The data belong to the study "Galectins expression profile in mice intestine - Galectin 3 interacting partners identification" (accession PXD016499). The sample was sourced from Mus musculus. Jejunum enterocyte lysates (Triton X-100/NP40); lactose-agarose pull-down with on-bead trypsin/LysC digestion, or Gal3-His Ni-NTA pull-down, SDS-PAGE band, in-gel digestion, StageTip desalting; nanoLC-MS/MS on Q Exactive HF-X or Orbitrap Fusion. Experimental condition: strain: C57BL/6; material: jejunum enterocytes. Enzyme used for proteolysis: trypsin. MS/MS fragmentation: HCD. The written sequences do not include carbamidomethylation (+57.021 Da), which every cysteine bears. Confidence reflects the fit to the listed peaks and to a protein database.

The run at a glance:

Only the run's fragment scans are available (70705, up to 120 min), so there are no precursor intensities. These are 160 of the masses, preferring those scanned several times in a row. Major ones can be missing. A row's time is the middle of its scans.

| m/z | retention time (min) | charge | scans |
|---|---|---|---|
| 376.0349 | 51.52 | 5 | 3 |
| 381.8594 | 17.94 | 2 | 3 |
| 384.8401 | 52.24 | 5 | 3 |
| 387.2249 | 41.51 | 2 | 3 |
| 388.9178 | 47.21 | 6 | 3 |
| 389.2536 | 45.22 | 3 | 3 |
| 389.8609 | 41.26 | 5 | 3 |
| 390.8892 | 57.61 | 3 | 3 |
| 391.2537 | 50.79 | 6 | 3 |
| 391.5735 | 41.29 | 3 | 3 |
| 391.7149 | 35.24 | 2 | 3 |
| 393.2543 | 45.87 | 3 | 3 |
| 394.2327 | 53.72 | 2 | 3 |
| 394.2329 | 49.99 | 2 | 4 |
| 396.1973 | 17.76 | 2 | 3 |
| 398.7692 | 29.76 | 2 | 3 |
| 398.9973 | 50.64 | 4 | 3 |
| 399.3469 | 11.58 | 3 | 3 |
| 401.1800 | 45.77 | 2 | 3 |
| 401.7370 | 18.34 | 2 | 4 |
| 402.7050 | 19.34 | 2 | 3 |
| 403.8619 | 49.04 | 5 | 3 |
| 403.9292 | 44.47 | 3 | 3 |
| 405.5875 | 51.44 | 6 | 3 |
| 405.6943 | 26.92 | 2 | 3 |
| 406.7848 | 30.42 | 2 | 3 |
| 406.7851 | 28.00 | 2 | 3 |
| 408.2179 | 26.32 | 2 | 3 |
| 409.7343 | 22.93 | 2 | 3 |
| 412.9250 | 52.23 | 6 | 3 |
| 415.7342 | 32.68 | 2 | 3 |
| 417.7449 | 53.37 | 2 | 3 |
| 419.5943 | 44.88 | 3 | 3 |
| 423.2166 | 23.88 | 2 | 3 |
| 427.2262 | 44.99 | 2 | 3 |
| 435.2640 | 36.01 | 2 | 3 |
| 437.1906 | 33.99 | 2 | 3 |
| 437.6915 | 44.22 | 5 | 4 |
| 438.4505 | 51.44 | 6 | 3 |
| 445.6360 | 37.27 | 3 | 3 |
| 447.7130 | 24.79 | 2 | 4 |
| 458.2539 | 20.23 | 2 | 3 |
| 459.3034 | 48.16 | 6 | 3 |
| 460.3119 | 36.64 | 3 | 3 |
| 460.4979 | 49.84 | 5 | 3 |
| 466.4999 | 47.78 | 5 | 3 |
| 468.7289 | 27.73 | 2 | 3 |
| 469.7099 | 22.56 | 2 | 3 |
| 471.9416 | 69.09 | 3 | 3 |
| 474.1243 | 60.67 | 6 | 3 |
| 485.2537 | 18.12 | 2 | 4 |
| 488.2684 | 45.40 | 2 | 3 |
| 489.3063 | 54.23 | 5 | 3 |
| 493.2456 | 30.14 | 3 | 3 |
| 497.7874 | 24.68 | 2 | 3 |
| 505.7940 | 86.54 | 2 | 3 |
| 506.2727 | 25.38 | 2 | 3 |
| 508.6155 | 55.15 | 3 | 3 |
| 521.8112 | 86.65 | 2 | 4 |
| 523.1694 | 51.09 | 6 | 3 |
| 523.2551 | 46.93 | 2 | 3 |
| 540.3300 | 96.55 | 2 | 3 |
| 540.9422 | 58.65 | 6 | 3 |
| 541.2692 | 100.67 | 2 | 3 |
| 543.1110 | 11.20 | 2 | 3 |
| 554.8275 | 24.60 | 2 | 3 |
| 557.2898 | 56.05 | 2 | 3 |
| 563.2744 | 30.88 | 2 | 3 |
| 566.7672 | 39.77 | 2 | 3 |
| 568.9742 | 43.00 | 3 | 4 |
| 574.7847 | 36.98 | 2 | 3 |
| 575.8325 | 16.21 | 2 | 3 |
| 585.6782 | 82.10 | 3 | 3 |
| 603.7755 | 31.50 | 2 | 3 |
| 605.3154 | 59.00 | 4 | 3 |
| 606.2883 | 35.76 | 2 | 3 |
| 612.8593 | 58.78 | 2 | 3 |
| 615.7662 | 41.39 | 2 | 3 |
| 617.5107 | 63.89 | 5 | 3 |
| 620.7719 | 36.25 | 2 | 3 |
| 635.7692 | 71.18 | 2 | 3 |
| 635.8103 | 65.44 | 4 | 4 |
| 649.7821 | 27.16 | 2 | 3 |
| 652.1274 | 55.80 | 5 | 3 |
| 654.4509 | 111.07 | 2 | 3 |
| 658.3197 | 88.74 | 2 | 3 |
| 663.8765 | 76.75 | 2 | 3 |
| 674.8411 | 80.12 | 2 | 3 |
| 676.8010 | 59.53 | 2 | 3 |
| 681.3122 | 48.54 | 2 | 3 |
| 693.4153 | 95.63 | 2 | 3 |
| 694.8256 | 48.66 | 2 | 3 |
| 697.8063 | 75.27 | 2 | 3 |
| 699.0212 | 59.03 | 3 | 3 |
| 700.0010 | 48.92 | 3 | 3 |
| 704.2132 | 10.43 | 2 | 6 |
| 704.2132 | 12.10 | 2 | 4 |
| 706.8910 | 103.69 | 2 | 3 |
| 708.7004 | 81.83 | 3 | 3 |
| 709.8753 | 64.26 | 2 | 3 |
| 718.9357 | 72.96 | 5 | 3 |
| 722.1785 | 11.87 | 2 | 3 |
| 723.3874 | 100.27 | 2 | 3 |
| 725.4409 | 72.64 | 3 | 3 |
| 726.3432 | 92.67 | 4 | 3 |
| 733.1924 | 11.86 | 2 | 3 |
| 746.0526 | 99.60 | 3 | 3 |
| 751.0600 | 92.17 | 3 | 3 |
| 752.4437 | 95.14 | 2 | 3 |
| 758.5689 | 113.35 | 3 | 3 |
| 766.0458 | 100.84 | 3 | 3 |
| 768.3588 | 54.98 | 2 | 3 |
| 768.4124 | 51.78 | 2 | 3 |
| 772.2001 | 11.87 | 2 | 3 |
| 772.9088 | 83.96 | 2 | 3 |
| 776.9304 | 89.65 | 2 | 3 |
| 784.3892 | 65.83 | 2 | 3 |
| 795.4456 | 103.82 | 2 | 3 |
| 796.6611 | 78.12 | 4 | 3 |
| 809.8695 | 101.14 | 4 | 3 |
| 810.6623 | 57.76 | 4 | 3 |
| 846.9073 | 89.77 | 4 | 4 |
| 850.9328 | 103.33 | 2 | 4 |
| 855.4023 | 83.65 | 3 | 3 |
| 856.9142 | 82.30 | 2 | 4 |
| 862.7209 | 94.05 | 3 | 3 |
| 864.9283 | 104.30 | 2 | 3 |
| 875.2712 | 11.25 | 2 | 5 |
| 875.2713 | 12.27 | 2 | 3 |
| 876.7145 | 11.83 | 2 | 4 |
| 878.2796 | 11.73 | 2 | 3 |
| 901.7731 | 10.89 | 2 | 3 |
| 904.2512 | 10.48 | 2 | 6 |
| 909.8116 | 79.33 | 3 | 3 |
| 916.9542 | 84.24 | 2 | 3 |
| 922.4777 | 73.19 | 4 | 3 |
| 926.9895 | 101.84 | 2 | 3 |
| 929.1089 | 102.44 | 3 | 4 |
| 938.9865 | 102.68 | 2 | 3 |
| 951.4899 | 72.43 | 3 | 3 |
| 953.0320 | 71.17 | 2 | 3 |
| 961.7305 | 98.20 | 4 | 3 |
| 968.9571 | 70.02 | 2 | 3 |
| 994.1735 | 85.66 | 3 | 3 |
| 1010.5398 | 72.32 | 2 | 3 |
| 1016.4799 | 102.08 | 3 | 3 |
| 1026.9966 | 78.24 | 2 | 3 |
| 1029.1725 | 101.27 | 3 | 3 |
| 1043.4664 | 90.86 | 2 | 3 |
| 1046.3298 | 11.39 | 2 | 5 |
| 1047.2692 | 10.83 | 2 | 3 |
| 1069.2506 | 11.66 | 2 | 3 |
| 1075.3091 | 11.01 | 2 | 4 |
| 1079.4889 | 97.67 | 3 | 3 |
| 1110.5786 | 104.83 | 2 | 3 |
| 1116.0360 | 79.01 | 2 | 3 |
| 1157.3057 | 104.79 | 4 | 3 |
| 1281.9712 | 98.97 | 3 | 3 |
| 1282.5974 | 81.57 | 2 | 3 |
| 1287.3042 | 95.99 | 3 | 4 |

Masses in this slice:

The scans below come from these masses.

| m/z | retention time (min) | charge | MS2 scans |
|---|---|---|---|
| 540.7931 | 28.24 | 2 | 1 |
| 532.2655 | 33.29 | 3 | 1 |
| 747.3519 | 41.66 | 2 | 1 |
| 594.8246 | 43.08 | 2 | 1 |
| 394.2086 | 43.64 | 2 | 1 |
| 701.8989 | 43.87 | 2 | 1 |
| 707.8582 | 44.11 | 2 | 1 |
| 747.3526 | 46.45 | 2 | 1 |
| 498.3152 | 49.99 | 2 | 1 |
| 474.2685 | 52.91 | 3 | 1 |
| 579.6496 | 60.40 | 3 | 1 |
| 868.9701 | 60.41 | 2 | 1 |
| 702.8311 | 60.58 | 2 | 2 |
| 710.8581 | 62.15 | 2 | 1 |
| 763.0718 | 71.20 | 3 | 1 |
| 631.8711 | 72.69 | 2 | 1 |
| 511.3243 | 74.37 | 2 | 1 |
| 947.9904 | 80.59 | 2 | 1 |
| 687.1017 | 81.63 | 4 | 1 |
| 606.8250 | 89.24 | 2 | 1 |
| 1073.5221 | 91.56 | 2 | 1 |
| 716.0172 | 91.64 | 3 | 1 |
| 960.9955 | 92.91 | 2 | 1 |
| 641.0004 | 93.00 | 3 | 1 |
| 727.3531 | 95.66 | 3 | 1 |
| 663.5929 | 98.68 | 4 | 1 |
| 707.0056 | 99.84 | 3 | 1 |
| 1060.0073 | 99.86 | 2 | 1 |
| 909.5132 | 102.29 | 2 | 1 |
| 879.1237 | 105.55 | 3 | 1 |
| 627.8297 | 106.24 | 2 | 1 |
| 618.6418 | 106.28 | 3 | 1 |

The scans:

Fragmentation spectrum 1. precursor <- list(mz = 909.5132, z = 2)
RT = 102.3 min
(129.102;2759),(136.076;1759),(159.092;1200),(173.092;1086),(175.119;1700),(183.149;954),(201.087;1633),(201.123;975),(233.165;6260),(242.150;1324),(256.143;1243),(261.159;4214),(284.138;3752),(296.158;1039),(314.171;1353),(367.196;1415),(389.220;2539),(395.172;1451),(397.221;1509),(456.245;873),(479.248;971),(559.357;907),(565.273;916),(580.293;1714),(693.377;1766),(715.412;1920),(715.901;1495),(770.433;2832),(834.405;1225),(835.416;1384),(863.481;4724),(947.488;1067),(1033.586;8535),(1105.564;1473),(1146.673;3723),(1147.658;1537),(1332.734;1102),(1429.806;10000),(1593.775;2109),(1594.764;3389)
Peak labels: 129.10 is y1-H2O, 159.09 is imm W, 233.17 is a2, 242.15 is internal LQ, 256.14 is internal PW-CO, 261.16 is b2, 284.14 is internal PW, 389.22 is b3, 397.22 is internal PWL, 479.25 is y5, 580.29 is y6, 693.38 is y7, 715.41 is y14++, 770.43 is y15-H2O++, 863.48 is y9, 1033.59 is y11, 1146.67 is y12, 1429.81 is y14
Ranked matches:
- FLQPWLGLGLLTSTGSK (0.99)

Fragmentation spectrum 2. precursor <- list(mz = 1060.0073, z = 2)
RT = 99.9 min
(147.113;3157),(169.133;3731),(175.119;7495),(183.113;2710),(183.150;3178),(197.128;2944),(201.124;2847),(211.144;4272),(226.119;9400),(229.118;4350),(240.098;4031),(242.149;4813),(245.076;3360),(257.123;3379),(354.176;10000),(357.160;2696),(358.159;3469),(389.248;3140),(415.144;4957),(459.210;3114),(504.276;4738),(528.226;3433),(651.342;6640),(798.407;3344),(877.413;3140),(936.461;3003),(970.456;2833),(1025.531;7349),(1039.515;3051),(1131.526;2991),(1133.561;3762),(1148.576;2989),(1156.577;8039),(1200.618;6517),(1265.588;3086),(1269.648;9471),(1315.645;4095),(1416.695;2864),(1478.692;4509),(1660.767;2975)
Peak labels: 147.11 is y1, 201.12 is a2, 229.12 is b2, 358.16 is b3, 389.25 is y3, 459.21 is b4, 504.28 is y4, 651.34 is y5, 798.41 is y6, 1025.53 is y8, 1156.58 is y9, 1269.65 is y10
Ranked matches:
- LDETDEFLMNLFFDNKK (0.99)

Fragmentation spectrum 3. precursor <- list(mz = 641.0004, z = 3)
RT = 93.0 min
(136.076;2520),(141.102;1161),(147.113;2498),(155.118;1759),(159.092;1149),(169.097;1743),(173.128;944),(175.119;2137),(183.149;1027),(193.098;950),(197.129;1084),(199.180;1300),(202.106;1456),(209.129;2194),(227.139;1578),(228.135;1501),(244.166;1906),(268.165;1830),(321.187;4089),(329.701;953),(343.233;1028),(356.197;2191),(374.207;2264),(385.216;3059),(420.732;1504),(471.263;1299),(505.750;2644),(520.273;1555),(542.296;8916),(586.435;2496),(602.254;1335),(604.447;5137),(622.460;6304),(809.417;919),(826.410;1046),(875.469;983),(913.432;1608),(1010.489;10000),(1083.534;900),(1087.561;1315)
Peak labels: 141.10 is internal PA-CO, 147.11 is y1, 169.10 is internal PA, 209.13 is b2-H2O, 227.14 is b2, 228.14 is internal VQ, 244.17 is y2, 268.17 is internal PAV, 356.20 is b3-H2O, 374.21 is b3, 471.26 is b4, 505.75 is y9++, 542.30 is b5, 826.41 is y7, 913.43 is y8, 1010.49 is y9
Ranked matches:
- [Delta:H(2)C(2)]-ISFPAVQAAPSFSNSFPK (0.90)

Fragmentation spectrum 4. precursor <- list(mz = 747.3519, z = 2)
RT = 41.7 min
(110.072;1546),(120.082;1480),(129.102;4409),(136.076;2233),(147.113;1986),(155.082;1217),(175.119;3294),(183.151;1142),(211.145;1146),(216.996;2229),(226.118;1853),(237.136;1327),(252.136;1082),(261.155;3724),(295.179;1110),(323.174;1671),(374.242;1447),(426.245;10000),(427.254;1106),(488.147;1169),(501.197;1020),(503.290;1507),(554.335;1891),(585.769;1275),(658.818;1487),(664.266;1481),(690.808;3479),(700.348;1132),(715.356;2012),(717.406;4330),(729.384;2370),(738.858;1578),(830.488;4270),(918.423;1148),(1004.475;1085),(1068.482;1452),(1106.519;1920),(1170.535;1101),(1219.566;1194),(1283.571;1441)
Peak labels: 129.10 is y1-H2O, 147.11 is y1, 183.15 is a2, 211.15 is b2, 261.16 is y2, 374.24 is y3, 426.25 is b4, 503.29 is y4, 658.82 is y12-CH4SO++, 690.81 is y12++, 715.36 is precursor-CH4SO++, 738.86 is precursor-NH3++, 1004.48 is y9-CH4SO, 1068.48 is y9, 1219.57 is y11-CH4SO, 1283.57 is y11
Ranked matches:
- LPSQSEM[Oxidation]MAEINK (0.60)
- LPSQSEMM[Oxidation]AEINK (0.35)

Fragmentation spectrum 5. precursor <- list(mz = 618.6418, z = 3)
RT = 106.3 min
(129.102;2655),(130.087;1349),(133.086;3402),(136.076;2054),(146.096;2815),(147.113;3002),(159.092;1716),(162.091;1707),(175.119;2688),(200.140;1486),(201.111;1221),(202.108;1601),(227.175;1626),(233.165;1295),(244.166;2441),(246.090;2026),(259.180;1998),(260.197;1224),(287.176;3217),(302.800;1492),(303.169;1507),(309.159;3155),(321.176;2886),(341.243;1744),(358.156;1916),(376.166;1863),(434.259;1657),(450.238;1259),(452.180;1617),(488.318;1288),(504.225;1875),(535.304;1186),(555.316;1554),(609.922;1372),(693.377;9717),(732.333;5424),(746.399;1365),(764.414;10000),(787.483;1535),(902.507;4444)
Peak labels: 129.10 is y1-H2O, 130.09 is y1-NH3, 147.11 is y1, 159.09 is imm W, 162.09 is a1, 246.09 is internal MN, 303.17 is y3-H2O, 321.18 is y3, 358.16 is b2-H2O, 376.17 is b2, 434.26 is y4, 504.23 is b3, 535.30 is y5, 693.38 is y7, 732.33 is b5, 746.40 is y8-H2O, 764.41 is y8
Ranked matches:
- [Acetyl]-FWQDLMNIAGTTLSSK (0.85)
- other (0.15)

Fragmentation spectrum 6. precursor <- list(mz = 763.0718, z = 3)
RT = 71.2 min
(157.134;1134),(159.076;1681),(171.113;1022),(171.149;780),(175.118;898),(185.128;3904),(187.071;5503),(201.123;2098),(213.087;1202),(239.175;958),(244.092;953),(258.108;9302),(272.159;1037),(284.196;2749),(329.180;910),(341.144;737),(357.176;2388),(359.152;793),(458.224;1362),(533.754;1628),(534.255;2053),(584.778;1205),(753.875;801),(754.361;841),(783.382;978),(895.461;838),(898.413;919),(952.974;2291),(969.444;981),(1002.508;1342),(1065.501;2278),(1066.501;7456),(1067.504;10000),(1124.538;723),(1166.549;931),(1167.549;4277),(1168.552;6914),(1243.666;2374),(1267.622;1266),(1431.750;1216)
Peak labels: 157.13 is a2, 185.13 is b2, 284.20 is b3, 895.46 is y17++, 952.97 is y18++, 1002.51 is y19++, 1243.67 is y11, 1431.75 is y13
Ranked matches:
- LAVVN[Deamidated]GAMVSTPHYSSGLLIEK (0.90)

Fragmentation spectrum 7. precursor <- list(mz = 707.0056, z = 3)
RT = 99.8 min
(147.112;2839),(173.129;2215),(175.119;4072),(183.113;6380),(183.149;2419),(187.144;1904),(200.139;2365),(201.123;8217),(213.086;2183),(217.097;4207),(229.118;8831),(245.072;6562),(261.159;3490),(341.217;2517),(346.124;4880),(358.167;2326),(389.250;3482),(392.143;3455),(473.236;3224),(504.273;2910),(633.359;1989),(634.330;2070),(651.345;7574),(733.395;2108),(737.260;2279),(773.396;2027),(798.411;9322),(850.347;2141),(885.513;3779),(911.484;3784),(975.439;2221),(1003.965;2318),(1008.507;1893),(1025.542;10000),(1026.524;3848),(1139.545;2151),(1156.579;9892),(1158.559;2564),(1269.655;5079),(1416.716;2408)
Same neutral mass as scan 2, at another charge and at about the same time. The peaks in common include scan 2's y1, y3, y4, y5, y6, y8, y9 and y10.
Peak labels: 147.11 is y1, 201.12 is a2, 229.12 is b2, 261.16 is internal FL, 346.12 is internal DET, 389.25 is y3, 392.14 is internal DEF, 504.27 is y4, 651.35 is y5, 773.40 is y12++, 798.41 is y6, 850.35 is b7, 911.48 is y7, 1008.51 is y8-NH3, 1025.54 is y8, 1139.55 is y9-NH3, 1156.58 is y9, 1269.66 is y10, 1416.72 is y11
Ranked matches:
- LDETDEFLMNLFFDNKK (0.99)

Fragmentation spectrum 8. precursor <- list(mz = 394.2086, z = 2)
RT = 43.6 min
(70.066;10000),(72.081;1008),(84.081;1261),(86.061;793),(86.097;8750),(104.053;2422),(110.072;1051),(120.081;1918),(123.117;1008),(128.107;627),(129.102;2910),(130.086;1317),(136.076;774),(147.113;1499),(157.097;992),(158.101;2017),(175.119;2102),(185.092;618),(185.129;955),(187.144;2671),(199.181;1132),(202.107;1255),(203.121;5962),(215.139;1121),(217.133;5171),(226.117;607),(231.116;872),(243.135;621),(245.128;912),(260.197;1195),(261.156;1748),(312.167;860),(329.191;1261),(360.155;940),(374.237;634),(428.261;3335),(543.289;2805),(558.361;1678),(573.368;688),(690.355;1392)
Peak labels: 70.07 is imm P, 72.08 is imm V, 120.08 is imm F, 129.10 is internal VG-CO, 157.10 is internal VG, 175.12 is y1, 217.13 is a2, 245.13 is b2, 312.17 is y3-NH3, 329.19 is y3, 360.16 is b3, 428.26 is y4, 543.29 is y5, 690.36 is y6
Ranked matches:
- PFDVGPR (0.98)

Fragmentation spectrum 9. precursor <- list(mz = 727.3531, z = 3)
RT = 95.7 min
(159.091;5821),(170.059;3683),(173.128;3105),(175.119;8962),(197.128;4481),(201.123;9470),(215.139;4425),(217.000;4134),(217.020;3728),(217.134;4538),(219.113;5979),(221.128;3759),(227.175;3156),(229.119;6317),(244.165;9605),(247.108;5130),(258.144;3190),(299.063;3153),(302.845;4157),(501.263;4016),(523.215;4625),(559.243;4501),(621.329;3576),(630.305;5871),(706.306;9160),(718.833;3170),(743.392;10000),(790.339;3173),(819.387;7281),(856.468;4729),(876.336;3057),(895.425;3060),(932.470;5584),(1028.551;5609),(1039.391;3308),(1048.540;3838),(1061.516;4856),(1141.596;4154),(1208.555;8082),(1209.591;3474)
Peak labels: 201.12 is a2, 229.12 is b2, 244.17 is y2, 501.26 is y4, 630.31 is y5, 743.39 is y6, 856.47 is y7, 876.34 is b7, 1028.55 is y9, 1039.39 is b8
Ranked matches:
- DLQEEM[Oxidation]NYITAIIEEQPK (0.99)

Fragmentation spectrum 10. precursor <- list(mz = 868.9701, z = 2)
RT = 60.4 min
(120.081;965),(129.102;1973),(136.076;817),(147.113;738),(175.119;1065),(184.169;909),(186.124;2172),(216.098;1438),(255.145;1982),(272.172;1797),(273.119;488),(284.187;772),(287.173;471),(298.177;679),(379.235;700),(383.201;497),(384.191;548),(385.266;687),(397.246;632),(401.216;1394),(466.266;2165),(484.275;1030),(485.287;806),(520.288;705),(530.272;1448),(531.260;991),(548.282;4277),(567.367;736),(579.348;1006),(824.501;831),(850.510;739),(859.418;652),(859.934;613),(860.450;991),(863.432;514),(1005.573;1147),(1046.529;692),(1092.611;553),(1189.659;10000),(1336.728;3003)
Peak labels: 120.08 is imm F, 136.08 is imm Y, 175.12 is y1, 186.12 is internal GK, 216.10 is b2, 273.12 is b3, 287.17 is internal TGK, 298.18 is internal PVT, 383.20 is b4-H2O, 384.19 is b4-NH3, 397.25 is internal PVTV, 401.22 is b4, 520.29 is a5, 530.27 is b5-H2O, 531.26 is b5-NH3, 548.28 is b5, 860.45 is precursor-NH3++, 1005.57 is y9, 1092.61 is y10, 1189.66 is y11, 1336.73 is y12
Ranked matches:
- NTGKFPSPVTVYASIR (0.90)

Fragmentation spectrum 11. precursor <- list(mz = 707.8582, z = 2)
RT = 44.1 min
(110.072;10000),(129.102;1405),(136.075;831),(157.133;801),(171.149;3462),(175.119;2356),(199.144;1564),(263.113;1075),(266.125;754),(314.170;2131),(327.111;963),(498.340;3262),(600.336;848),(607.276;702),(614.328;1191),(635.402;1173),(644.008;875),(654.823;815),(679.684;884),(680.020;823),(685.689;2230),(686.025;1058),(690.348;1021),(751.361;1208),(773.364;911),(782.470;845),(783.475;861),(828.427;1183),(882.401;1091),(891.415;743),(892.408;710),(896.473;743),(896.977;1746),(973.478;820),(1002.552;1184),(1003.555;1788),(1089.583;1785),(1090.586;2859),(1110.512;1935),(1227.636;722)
Peak labels: 110.07 is imm H, 157.13 is a2, 175.12 is y1, 607.28 is y10-NH3++, 773.36 is y6, 973.48 is y8
Ranked matches:
- ALQESIDAFHQR (0.90)

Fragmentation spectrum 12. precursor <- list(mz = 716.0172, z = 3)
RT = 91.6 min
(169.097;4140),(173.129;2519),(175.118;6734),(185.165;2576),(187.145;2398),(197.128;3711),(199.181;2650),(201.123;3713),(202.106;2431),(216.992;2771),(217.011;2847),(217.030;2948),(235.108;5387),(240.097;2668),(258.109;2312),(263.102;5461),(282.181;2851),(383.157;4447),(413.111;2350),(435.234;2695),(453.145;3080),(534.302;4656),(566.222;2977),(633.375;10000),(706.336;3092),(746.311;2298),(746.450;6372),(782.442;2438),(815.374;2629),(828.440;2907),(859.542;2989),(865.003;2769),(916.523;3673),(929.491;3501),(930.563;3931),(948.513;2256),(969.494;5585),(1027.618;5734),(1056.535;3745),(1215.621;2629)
Peak labels: 175.12 is y1, 282.18 is internal PAL, 435.23 is y3, 453.15 is b3, 534.30 is y4, 566.22 is b4, 633.38 is y5, 746.45 is y6, 859.54 is y7, 930.56 is y8, 1027.62 is y9
Ranked matches:
- CYELCETYPALLVVPYR (0.99)

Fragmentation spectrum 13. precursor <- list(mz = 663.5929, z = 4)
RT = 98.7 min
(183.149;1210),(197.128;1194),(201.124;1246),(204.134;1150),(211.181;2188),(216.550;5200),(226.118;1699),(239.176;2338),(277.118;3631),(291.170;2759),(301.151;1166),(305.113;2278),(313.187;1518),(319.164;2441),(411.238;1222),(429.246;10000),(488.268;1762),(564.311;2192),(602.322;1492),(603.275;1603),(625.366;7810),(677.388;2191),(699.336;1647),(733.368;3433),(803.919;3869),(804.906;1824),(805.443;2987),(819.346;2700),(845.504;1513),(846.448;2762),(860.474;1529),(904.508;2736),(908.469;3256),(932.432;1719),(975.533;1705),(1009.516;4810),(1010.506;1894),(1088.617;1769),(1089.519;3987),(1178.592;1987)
Peak labels: 201.12 is a2, 204.13 is y2, 313.19 is y6++, 411.24 is y4-H2O, 429.25 is y4, 603.28 is b5, 625.37 is y6, 803.92 is y14++, 819.35 is b7, 860.47 is y15++, 932.43 is b8
Ranked matches:
- IDM[Oxidation]NLTDLLGELQRDPWPVPQGK (0.90)

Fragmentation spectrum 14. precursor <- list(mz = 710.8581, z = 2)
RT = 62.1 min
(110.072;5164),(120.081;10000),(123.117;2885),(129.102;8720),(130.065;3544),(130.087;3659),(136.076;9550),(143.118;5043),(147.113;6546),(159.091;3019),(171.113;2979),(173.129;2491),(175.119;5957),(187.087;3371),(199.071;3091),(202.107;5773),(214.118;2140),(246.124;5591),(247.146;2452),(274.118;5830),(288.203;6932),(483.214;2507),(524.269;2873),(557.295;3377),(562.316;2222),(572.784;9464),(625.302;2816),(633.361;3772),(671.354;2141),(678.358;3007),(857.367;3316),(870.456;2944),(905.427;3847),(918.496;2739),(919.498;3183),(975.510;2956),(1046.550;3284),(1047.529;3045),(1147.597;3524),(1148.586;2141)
Peak labels: 129.10 is y1-H2O, 130.09 is y1-NH3, 147.11 is y1, 159.09 is imm W, 246.12 is a2, 274.12 is b2, 562.32 is y5, 633.36 is y6, 975.51 is y9, 1046.55 is y10, 1147.60 is y11
Ranked matches:
- SWTANDIASQISK (0.99)

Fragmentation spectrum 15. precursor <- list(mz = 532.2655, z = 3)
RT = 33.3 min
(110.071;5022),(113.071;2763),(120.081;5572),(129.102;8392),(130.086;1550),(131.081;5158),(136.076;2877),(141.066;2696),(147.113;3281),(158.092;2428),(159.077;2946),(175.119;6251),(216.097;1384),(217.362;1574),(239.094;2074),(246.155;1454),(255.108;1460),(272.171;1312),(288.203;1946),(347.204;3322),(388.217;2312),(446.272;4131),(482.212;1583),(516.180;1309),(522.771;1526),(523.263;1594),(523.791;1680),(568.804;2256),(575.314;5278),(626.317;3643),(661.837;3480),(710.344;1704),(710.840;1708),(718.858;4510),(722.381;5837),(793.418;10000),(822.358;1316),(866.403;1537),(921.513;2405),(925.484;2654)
Peak labels: 120.08 is imm F, 131.08 is a2, 141.07 is b2-H2O, 158.09 is y1-NH3, 159.08 is b2, 175.12 is y1, 216.10 is internal TN, 246.16 is y2, 255.11 is b3-H2O, 347.20 is y3, 446.27 is y4, 568.80 is y10++, 575.31 is y5, 626.32 is y11++, 661.84 is y12++, 710.34 is y13-NH3++, 710.84 is b14++, 718.86 is y13++, 722.38 is y6, 793.42 is y7, 921.51 is y8
Ranked matches:
- GTNADNTKAFEVTAR (0.99)

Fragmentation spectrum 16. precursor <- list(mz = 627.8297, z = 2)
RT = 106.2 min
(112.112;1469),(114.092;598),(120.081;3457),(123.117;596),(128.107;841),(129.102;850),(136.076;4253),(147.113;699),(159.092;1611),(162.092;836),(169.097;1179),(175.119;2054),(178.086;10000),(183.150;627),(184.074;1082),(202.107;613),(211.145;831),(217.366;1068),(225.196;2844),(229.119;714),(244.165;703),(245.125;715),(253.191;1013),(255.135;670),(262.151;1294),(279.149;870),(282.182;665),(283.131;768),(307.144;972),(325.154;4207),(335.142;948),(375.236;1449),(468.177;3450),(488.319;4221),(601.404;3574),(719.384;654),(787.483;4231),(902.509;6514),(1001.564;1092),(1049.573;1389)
Peak labels: 120.08 is imm F, 136.08 is imm Y, 159.09 is imm W, 175.12 is y1, 178.09 is a1, 245.13 is y2-NH3, 262.15 is y2, 325.15 is a2, 335.14 is b2-H2O, 375.24 is y3, 468.18 is b3, 488.32 is y4, 601.40 is y5, 787.48 is y6, 902.51 is y7, 1049.57 is y8
Ranked matches:
- [Acetyl]-YFDWILISR (0.90)

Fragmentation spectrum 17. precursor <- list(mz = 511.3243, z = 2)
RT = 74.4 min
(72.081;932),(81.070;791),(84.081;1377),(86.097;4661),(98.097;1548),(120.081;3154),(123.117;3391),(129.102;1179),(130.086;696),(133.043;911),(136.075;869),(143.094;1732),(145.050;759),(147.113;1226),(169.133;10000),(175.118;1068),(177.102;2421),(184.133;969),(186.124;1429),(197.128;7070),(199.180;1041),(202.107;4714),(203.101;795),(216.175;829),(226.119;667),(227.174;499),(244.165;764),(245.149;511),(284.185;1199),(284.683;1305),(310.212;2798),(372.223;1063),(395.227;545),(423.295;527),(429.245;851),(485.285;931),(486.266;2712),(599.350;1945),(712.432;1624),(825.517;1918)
Peak labels: 72.08 is imm V, 84.08 is imm K-NH3, 86.10 is imm L/I, 129.10 is y1-H2O, 130.09 is y1-NH3, 147.11 is y1, 169.13 is a2, 197.13 is b2, 199.18 is internal IL-CO, 226.12 is internal PQ, 227.17 is internal IL, 310.21 is b3, 372.22 is y3, 423.30 is b4, 429.25 is y4, 486.27 is y5, 599.35 is y6, 712.43 is y7, 825.52 is y8
Ranked matches:
- [Delta:H(2)C(2)]-AVILIGGPQK (0.85)
- other (0.15)

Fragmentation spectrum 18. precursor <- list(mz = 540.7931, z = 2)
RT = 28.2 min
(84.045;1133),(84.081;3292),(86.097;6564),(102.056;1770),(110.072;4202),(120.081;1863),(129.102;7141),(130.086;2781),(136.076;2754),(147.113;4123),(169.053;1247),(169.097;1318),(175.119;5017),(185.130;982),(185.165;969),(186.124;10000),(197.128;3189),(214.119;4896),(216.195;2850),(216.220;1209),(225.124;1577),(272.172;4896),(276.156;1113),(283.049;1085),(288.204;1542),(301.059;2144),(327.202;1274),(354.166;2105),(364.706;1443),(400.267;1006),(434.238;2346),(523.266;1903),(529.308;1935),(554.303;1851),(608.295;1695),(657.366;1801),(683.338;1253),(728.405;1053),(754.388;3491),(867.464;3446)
Peak labels: 84.05 is imm E-H2O, 86.10 is imm L/I, 102.06 is imm E, 110.07 is imm H, 175.12 is y1, 185.13 is internal IA, 186.12 is a2, 214.12 is b2, 288.20 is y2, 327.20 is b3, 434.24 is y7++, 554.30 is y4, 683.34 is y5, 754.39 is y6, 867.46 is y7
Ranked matches:
- NVIAEHEIR (0.99)

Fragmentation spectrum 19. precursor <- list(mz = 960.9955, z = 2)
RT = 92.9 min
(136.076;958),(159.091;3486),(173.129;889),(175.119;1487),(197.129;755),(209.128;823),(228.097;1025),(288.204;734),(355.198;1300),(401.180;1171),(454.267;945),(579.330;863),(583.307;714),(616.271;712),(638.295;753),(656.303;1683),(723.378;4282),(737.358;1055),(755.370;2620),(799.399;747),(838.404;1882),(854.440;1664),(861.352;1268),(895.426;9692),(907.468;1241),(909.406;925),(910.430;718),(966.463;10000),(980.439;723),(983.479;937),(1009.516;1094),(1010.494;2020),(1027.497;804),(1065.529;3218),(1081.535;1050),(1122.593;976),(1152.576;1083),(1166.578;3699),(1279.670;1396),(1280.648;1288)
Peak labels: 209.13 is b2-H2O, 895.43 is y8-H2O, 1010.49 is y9, 1081.54 is y10, 1152.58 is y11, 1280.65 is y12
Ranked matches:
- [Delta:H(2)C(2)]-ISFPAVQAAPSFSNSFPK (0.35)
- GLRNSRATAGDIAHYYR (0.05)
- other (0.60)

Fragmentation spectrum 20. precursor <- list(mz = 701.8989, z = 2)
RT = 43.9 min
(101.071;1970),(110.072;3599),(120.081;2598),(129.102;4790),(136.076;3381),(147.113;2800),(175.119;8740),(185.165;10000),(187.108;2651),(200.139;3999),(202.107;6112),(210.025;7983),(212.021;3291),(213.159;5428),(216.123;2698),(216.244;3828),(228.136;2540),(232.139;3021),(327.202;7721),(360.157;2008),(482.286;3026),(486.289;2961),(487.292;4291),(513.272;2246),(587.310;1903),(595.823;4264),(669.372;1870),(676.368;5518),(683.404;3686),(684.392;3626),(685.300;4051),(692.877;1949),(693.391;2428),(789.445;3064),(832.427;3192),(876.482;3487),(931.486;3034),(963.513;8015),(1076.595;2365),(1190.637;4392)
Peak labels: 110.07 is imm H, 175.12 is y1, 185.17 is a2, 200.14 is internal NL-CO, 213.16 is b2, 228.14 is internal NL, 232.14 is y2, 327.20 is b3, 482.29 is y4, 587.31 is y11-NH3++, 595.82 is y11++, 676.37 is y6, 693.39 is precursor-NH3++, 789.45 is y7, 876.48 is y8, 963.51 is y9, 1076.60 is y10, 1190.64 is y11
Ranked matches:
- IVNLSSLGHHLGR (0.99)

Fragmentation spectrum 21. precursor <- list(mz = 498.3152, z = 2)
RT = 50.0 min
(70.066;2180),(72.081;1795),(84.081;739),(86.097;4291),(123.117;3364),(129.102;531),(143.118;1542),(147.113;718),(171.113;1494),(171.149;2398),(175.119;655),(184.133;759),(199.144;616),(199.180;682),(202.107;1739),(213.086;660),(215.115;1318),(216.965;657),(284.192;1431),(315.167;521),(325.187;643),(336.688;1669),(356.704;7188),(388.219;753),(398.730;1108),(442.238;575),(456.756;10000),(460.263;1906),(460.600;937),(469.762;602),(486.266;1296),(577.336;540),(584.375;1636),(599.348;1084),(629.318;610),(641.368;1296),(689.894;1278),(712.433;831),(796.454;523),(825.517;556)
Relative to scan 17, the neutral mass is about 26.02 Da lighter. Recurring here: scan 17's y1, y5, y6, y7 and y8. Moved by the same mass: that scan's b2 to 171.11, b3 to 284.19.
Peak labels: 70.07 is imm P, 72.08 is imm V, 84.08 is imm K-NH3, 86.10 is imm L/I, 129.10 is y1-H2O, 143.12 is a2, 147.11 is y1, 171.11 is b2, 284.19 is b3, 325.19 is internal IGGP, 486.27 is y5, 599.35 is y6, 712.43 is y7, 825.52 is y8
Ranked matches:
- AVILIGGPQK (0.99)

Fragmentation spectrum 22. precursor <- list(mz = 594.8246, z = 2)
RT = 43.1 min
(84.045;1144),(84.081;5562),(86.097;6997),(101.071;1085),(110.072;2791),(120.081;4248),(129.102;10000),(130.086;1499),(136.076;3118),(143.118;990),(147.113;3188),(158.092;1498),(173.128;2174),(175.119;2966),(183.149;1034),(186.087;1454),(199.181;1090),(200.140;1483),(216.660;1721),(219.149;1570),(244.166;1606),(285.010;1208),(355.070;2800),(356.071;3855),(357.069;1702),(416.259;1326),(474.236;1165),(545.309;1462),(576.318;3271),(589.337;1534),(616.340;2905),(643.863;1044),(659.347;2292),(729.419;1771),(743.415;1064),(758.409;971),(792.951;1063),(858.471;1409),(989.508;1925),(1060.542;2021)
Peak labels: 84.05 is imm E-H2O, 84.08 is imm K-NH3, 86.10 is imm L/I, 158.09 is y1-NH3, 175.12 is y1, 200.14 is b2, 416.26 is y4, 545.31 is y5, 616.34 is y6, 729.42 is y7, 858.47 is y8, 989.51 is y9, 1060.54 is y10
Ranked matches:
- KAMEIAEALGR (0.99)

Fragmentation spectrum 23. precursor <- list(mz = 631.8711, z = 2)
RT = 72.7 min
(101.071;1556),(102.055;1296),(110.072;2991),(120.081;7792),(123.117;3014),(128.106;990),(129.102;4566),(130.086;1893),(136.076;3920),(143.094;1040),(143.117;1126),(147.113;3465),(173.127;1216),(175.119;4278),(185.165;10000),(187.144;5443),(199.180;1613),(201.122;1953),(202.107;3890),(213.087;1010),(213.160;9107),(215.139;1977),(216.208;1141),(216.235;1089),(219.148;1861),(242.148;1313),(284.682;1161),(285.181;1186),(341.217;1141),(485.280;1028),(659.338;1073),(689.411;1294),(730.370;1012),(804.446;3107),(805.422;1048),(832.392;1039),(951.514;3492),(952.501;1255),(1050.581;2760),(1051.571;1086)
Peak labels: 101.07 is imm Q, 120.08 is imm F, 129.10 is y1-H2O, 130.09 is y1-NH3, 147.11 is y1, 185.17 is a2, 187.14 is internal TL-CO, 213.16 is b2, 215.14 is internal TL, 242.15 is internal LQ, 341.22 is internal LQV, 804.45 is y7, 951.51 is y8, 1050.58 is y9
Ranked matches:
- LVVFDTTLQVK (0.99)

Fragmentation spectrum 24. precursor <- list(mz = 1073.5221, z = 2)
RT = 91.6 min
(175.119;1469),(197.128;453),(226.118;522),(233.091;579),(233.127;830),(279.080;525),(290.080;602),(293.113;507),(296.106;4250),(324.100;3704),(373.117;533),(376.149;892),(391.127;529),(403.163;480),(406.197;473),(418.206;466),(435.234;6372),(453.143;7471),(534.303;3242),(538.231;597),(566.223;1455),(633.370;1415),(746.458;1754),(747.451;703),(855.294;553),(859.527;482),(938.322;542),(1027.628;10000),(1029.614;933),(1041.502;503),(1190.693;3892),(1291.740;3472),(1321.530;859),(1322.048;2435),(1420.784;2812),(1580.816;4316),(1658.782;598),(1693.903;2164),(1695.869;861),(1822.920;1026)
The same neutral mass as scan 12, at another charge and at about the same time. Shared peaks include that scan's b4, y1, y3, y4, y5, y6, y7 and y9.
Peak labels: 175.12 is y1, 197.13 is internal VP, 290.08 is internal CE, 293.11 is internal YE, 296.11 is a2, 324.10 is b2, 373.12 is internal CET-H2O, 391.13 is internal CET, 403.16 is internal ELC, 406.20 is internal YEL, 418.21 is y3-NH3, 435.23 is y3, 453.14 is b3, 534.30 is y4, 538.23 is a4, 566.22 is b4, 633.37 is y5, 746.46 is y6, 855.29 is b6, 859.53 is y7, 938.32 is b7-H2O, 1027.63 is y9, 1190.69 is y10, 1291.74 is y11, 1420.78 is y12, 1580.82 is y13, 1693.90 is y14, 1822.92 is y15
Ranked matches:
- CYELCETYPALLVVPYR (0.99)

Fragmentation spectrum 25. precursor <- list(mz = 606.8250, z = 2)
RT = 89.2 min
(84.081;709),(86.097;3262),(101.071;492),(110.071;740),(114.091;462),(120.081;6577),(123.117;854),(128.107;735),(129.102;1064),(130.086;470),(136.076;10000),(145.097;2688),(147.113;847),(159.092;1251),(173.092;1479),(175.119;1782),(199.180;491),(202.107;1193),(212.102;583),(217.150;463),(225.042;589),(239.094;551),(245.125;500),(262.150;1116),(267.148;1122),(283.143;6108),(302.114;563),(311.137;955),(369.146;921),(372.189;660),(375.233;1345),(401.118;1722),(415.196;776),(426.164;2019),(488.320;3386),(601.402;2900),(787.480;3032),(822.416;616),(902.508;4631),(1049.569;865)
Compared with scan 16, this peptide measures about 42.01 Da lighter. Recurring here: that scan's y1, y2, y3, y4, y5, y6, y7 and y8. Moved by the same mass: scan 16's b3 to 426.16.
Peak labels: 86.10 is imm L/I, 120.08 is imm F, 136.08 is imm Y, 159.09 is imm W, 175.12 is y1, 245.13 is y2-NH3, 262.15 is y2, 283.14 is a2, 302.11 is internal DW, 311.14 is b2, 375.23 is y3, 415.20 is internal DWI, 426.16 is b3, 488.32 is y4, 601.40 is y5, 787.48 is y6, 902.51 is y7, 1049.57 is y8
Ranked matches:
- YFDWILISR (0.99)

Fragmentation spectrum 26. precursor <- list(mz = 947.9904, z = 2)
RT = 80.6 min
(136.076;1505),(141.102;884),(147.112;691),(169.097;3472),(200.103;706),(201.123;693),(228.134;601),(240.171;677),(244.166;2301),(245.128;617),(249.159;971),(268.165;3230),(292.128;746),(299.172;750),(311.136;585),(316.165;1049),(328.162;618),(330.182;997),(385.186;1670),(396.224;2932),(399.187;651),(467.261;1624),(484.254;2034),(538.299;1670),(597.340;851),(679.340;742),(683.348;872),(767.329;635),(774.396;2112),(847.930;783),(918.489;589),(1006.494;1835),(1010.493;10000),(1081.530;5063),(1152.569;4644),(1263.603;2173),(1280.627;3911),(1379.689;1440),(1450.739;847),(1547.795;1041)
Relative to scan 3, the neutral mass is about 26.01 Da lighter. Shared peaks include that scan's y1, y2 and y9. Shifted by that mass: that scan's b2 to 201.12.
Peak labels: 141.10 is internal PA-CO, 147.11 is y1, 169.10 is internal PA, 200.10 is internal QA, 201.12 is b2, 228.13 is internal VQ, 244.17 is y2, 245.13 is internal FP, 268.17 is internal PAV, 299.17 is internal AVQ, 316.17 is internal FPA, 330.18 is b3-H2O, 396.22 is internal PAVQ, 467.26 is internal PAVQA, 538.30 is internal PAVQAA, 597.34 is b6-H2O, 679.34 is y6, 774.40 is y15++, 847.93 is y16++, 1010.49 is y9, 1081.53 is y10, 1152.57 is y11, 1263.60 is y12-NH3, 1280.63 is y12, 1379.69 is y13, 1450.74 is y14, 1547.80 is y15
Ranked matches:
- ISFPAVQAAPSFSNSFPK (0.99)

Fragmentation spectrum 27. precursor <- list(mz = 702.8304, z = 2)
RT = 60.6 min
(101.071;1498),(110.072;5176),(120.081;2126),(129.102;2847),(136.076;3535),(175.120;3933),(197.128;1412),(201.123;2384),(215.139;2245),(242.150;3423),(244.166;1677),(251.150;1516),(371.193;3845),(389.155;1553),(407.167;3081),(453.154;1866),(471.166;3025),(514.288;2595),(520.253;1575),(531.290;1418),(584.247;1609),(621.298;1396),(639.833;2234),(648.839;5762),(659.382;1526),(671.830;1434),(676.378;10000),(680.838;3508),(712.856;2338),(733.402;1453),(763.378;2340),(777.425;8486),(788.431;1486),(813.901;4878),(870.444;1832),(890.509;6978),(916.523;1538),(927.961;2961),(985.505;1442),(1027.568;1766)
Peak labels: none made
Ranked matches: not identified
Part of the spectrum fits: IQEITEQLDITTSEYEKEKLNER (4+, m/z 703.11): 175.12 is y1, 242.15 is b2, 371.19 is b3, 531.29 is y4, 659.38 is y5, 788.43 is y6, 916.52 is y7

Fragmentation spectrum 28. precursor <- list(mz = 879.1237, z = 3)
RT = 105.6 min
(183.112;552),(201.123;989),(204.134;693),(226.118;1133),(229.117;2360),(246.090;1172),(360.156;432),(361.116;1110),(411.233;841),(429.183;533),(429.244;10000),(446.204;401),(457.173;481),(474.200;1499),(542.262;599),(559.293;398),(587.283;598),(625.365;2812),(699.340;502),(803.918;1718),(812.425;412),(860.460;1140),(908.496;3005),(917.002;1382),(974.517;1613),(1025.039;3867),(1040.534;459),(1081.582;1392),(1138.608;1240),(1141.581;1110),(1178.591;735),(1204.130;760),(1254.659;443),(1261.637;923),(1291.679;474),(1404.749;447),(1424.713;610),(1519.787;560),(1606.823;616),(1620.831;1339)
Compared with scan 13, this peptide measures about 15.99 Da lighter. Recurring here: scan 13's y2, y4, y6, y14++ and y15++. Moved by the same mass: scan 13's b5 to 587.28.
Peak labels: 201.12 is a2, 204.13 is y2, 226.12 is internal PQ, 229.12 is b2, 246.09 is internal MN, 360.16 is b3, 361.12 is internal DMN, 411.23 is y4-H2O, 429.24 is y4, 446.20 is a4, 457.17 is b4-NH3, 474.20 is b4, 559.29 is a5, 587.28 is b5, 625.37 is y6, 803.92 is y14++, 860.46 is y15++, 908.50 is y8, 917.00 is y16++, 974.52 is y17++, 1025.04 is y18++, 1081.58 is y19++, 1138.61 is y20++, 1204.13 is y21++, 1261.64 is y22++, 1606.82 is y14
Ranked matches:
- IDMNLTDLLGELQRDPWPVPQGK (0.99)

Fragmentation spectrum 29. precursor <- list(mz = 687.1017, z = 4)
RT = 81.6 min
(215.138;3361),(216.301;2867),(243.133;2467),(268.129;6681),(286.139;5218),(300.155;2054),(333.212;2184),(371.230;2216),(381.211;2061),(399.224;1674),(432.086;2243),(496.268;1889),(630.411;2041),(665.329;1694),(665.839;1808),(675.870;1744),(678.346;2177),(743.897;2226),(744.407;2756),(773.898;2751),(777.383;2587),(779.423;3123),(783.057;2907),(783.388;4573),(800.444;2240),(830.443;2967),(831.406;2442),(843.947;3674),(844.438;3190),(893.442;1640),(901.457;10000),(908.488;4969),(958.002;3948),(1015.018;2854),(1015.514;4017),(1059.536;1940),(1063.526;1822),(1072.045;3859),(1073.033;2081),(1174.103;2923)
Peak labels: 215.14 is y4-NH3++, 268.13 is b3-H2O, 286.14 is b3, 300.16 is internal DAL, 333.21 is y3, 371.23 is a4, 381.21 is b4-H2O, 399.22 is b4, 496.27 is y13+++, 630.41 is y6, 743.90 is y13++, 779.42 is y14++, 783.06 is y21+++, 783.39 is y21+++ iso1, 831.41 is b8, 843.95 is y15++, 901.46 is y16++, 958.00 is y17++, 1015.02 is y18++, 1015.51 is y18++ iso1, 1063.53 is y19-NH3++, 1072.05 is y19++, 1174.10 is y21++
Ranked matches:
- SPTIGFNNLDEAHVDRYADALLSVK (0.90)

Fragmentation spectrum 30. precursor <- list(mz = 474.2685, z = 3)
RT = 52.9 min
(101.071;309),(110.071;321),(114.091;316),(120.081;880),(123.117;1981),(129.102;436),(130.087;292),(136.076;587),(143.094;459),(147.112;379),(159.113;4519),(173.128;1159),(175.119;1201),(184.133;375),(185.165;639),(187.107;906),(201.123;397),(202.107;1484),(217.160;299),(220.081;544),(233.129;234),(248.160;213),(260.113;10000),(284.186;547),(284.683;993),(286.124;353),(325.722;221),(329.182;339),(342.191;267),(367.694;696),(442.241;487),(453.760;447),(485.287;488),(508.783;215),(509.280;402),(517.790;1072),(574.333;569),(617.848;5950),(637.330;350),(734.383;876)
Peak labels: 101.07 is imm Q, 136.08 is imm Y, 159.11 is a2, 175.12 is y1, 187.11 is b2, 329.18 is internal SIQ, 453.76 is y7++, 508.78 is y8-H2O++, 509.28 is y8-NH3++, 517.79 is y8++, 574.33 is y9++, 617.85 is y10++
Ranked matches:
- SVSIQYLEAVRR (0.90)

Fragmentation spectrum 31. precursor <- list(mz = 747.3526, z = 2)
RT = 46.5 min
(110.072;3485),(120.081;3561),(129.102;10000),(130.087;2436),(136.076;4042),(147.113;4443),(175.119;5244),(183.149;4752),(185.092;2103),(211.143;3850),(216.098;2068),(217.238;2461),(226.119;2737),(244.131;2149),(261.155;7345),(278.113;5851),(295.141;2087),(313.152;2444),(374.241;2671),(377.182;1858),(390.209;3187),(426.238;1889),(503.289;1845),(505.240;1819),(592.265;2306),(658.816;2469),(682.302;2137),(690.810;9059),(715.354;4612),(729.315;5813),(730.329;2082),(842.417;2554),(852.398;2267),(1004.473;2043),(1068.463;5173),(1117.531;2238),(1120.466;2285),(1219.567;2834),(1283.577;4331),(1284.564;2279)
Peak labels: 129.10 is y1-H2O, 130.09 is y1-NH3, 147.11 is y1, 183.15 is a2, 185.09 is internal PS, 211.14 is b2, 216.10 is internal SQ, 244.13 is y2-NH3, 261.16 is y2, 295.14 is internal PSQ-H2O, 313.15 is internal PSQ, 374.24 is y3, 426.24 is b4, 503.29 is y4, 658.82 is y12-CH4SO++, 682.30 is y12-NH3++, 690.81 is y12++, 715.35 is precursor-CH4SO++, 852.40 is y7, 1004.47 is y9-CH4SO, 1068.46 is y9, 1120.47 is b10, 1219.57 is y11-CH4SO, 1283.58 is y11
Ranked matches:
- LPSQSEM[Oxidation]MAEINK (0.55)
- LPSQSEMM[Oxidation]AEINK (0.45)

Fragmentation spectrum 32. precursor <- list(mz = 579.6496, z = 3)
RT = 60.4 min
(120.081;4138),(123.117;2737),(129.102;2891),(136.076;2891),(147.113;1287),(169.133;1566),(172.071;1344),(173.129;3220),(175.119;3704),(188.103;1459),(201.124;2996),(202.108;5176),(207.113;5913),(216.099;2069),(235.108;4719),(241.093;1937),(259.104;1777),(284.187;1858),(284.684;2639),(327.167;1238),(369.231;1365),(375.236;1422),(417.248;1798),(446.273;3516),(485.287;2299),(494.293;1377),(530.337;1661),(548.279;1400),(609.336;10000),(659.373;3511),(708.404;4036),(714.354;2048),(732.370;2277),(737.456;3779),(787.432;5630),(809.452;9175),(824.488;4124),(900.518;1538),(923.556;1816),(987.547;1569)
Same neutral mass as scan 10, at another charge and at about the same time. Shared peaks include that scan's b2, b5 and y1.
Peak labels: 120.08 is imm F, 136.08 is imm Y, 173.13 is internal VT-CO, 175.12 is y1, 188.10 is a2, 201.12 is internal VT, 207.11 is internal YA-CO, 216.10 is b2, 235.11 is internal YA, 375.24 is y3, 446.27 is y4, 548.28 is b5, 609.34 is y5, 708.40 is y6, 714.35 is b7-H2O, 732.37 is b7, 809.45 is y7
Ranked matches:
- NTGKFPSPVTVYASIR (0.99)
Probably co-isolated: GNSLQEILER (2+, m/z 579.81): 172.07 is b2, 259.10 is b3, 417.25 is y3, 659.37 is y5, 787.43 is y6, 900.52 is y7, 987.55 is y8

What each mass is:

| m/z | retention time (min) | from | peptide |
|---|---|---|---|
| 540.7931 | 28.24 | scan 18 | NVIAEHEIR |
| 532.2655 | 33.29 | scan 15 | GTNADNTKAFEVTAR |
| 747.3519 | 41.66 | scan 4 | LPSQSEM[Oxidation]MAEINK (site uncertain) |
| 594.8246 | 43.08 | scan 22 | KAMEIAEALGR |
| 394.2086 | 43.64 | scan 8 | PFDVGPR |
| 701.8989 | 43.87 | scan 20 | IVNLSSLGHHLGR |
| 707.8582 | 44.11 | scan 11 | ALQESIDAFHQR |
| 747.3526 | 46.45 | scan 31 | LPSQSEM[Oxidation]MAEINK (site uncertain) |
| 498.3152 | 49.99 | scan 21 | AVILIGGPQK |
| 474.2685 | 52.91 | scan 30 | SVSIQYLEAVRR |
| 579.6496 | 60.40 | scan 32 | NTGKFPSPVTVYASIR |
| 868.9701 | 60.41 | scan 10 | NTGKFPSPVTVYASIR |
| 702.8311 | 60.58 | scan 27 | no label |
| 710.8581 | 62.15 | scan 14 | SWTANDIASQISK |
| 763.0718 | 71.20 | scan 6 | LAVVN[Deamidated]GAMVSTPHYSSGLLIEK |
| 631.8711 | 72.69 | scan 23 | LVVFDTTLQVK |
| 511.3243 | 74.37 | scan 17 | [Delta:H(2)C(2)]-AVILIGGPQK |
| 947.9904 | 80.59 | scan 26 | ISFPAVQAAPSFSNSFPK |
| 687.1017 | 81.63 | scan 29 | SPTIGFNNLDEAHVDRYADALLSVK |
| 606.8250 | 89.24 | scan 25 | YFDWILISR |
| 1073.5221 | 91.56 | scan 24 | CYELCETYPALLVVPYR |
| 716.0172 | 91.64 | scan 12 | CYELCETYPALLVVPYR |
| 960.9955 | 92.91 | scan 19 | [Delta:H(2)C(2)]-ISFPAVQAAPSFSNSFPK (only a guess) |
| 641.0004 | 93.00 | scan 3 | [Delta:H(2)C(2)]-ISFPAVQAAPSFSNSFPK |
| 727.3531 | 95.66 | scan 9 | DLQEEM[Oxidation]NYITAIIEEQPK |
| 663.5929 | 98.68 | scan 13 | IDM[Oxidation]NLTDLLGELQRDPWPVPQGK |
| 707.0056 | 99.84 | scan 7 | LDETDEFLMNLFFDNKK |
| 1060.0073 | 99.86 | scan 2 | LDETDEFLMNLFFDNKK |
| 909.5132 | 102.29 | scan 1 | FLQPWLGLGLLTSTGSK |
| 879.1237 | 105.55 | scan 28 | IDMNLTDLLGELQRDPWPVPQGK |
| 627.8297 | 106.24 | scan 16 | [Acetyl]-YFDWILISR |
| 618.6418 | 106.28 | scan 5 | [Acetyl]-FWQDLMNIAGTTLSSK |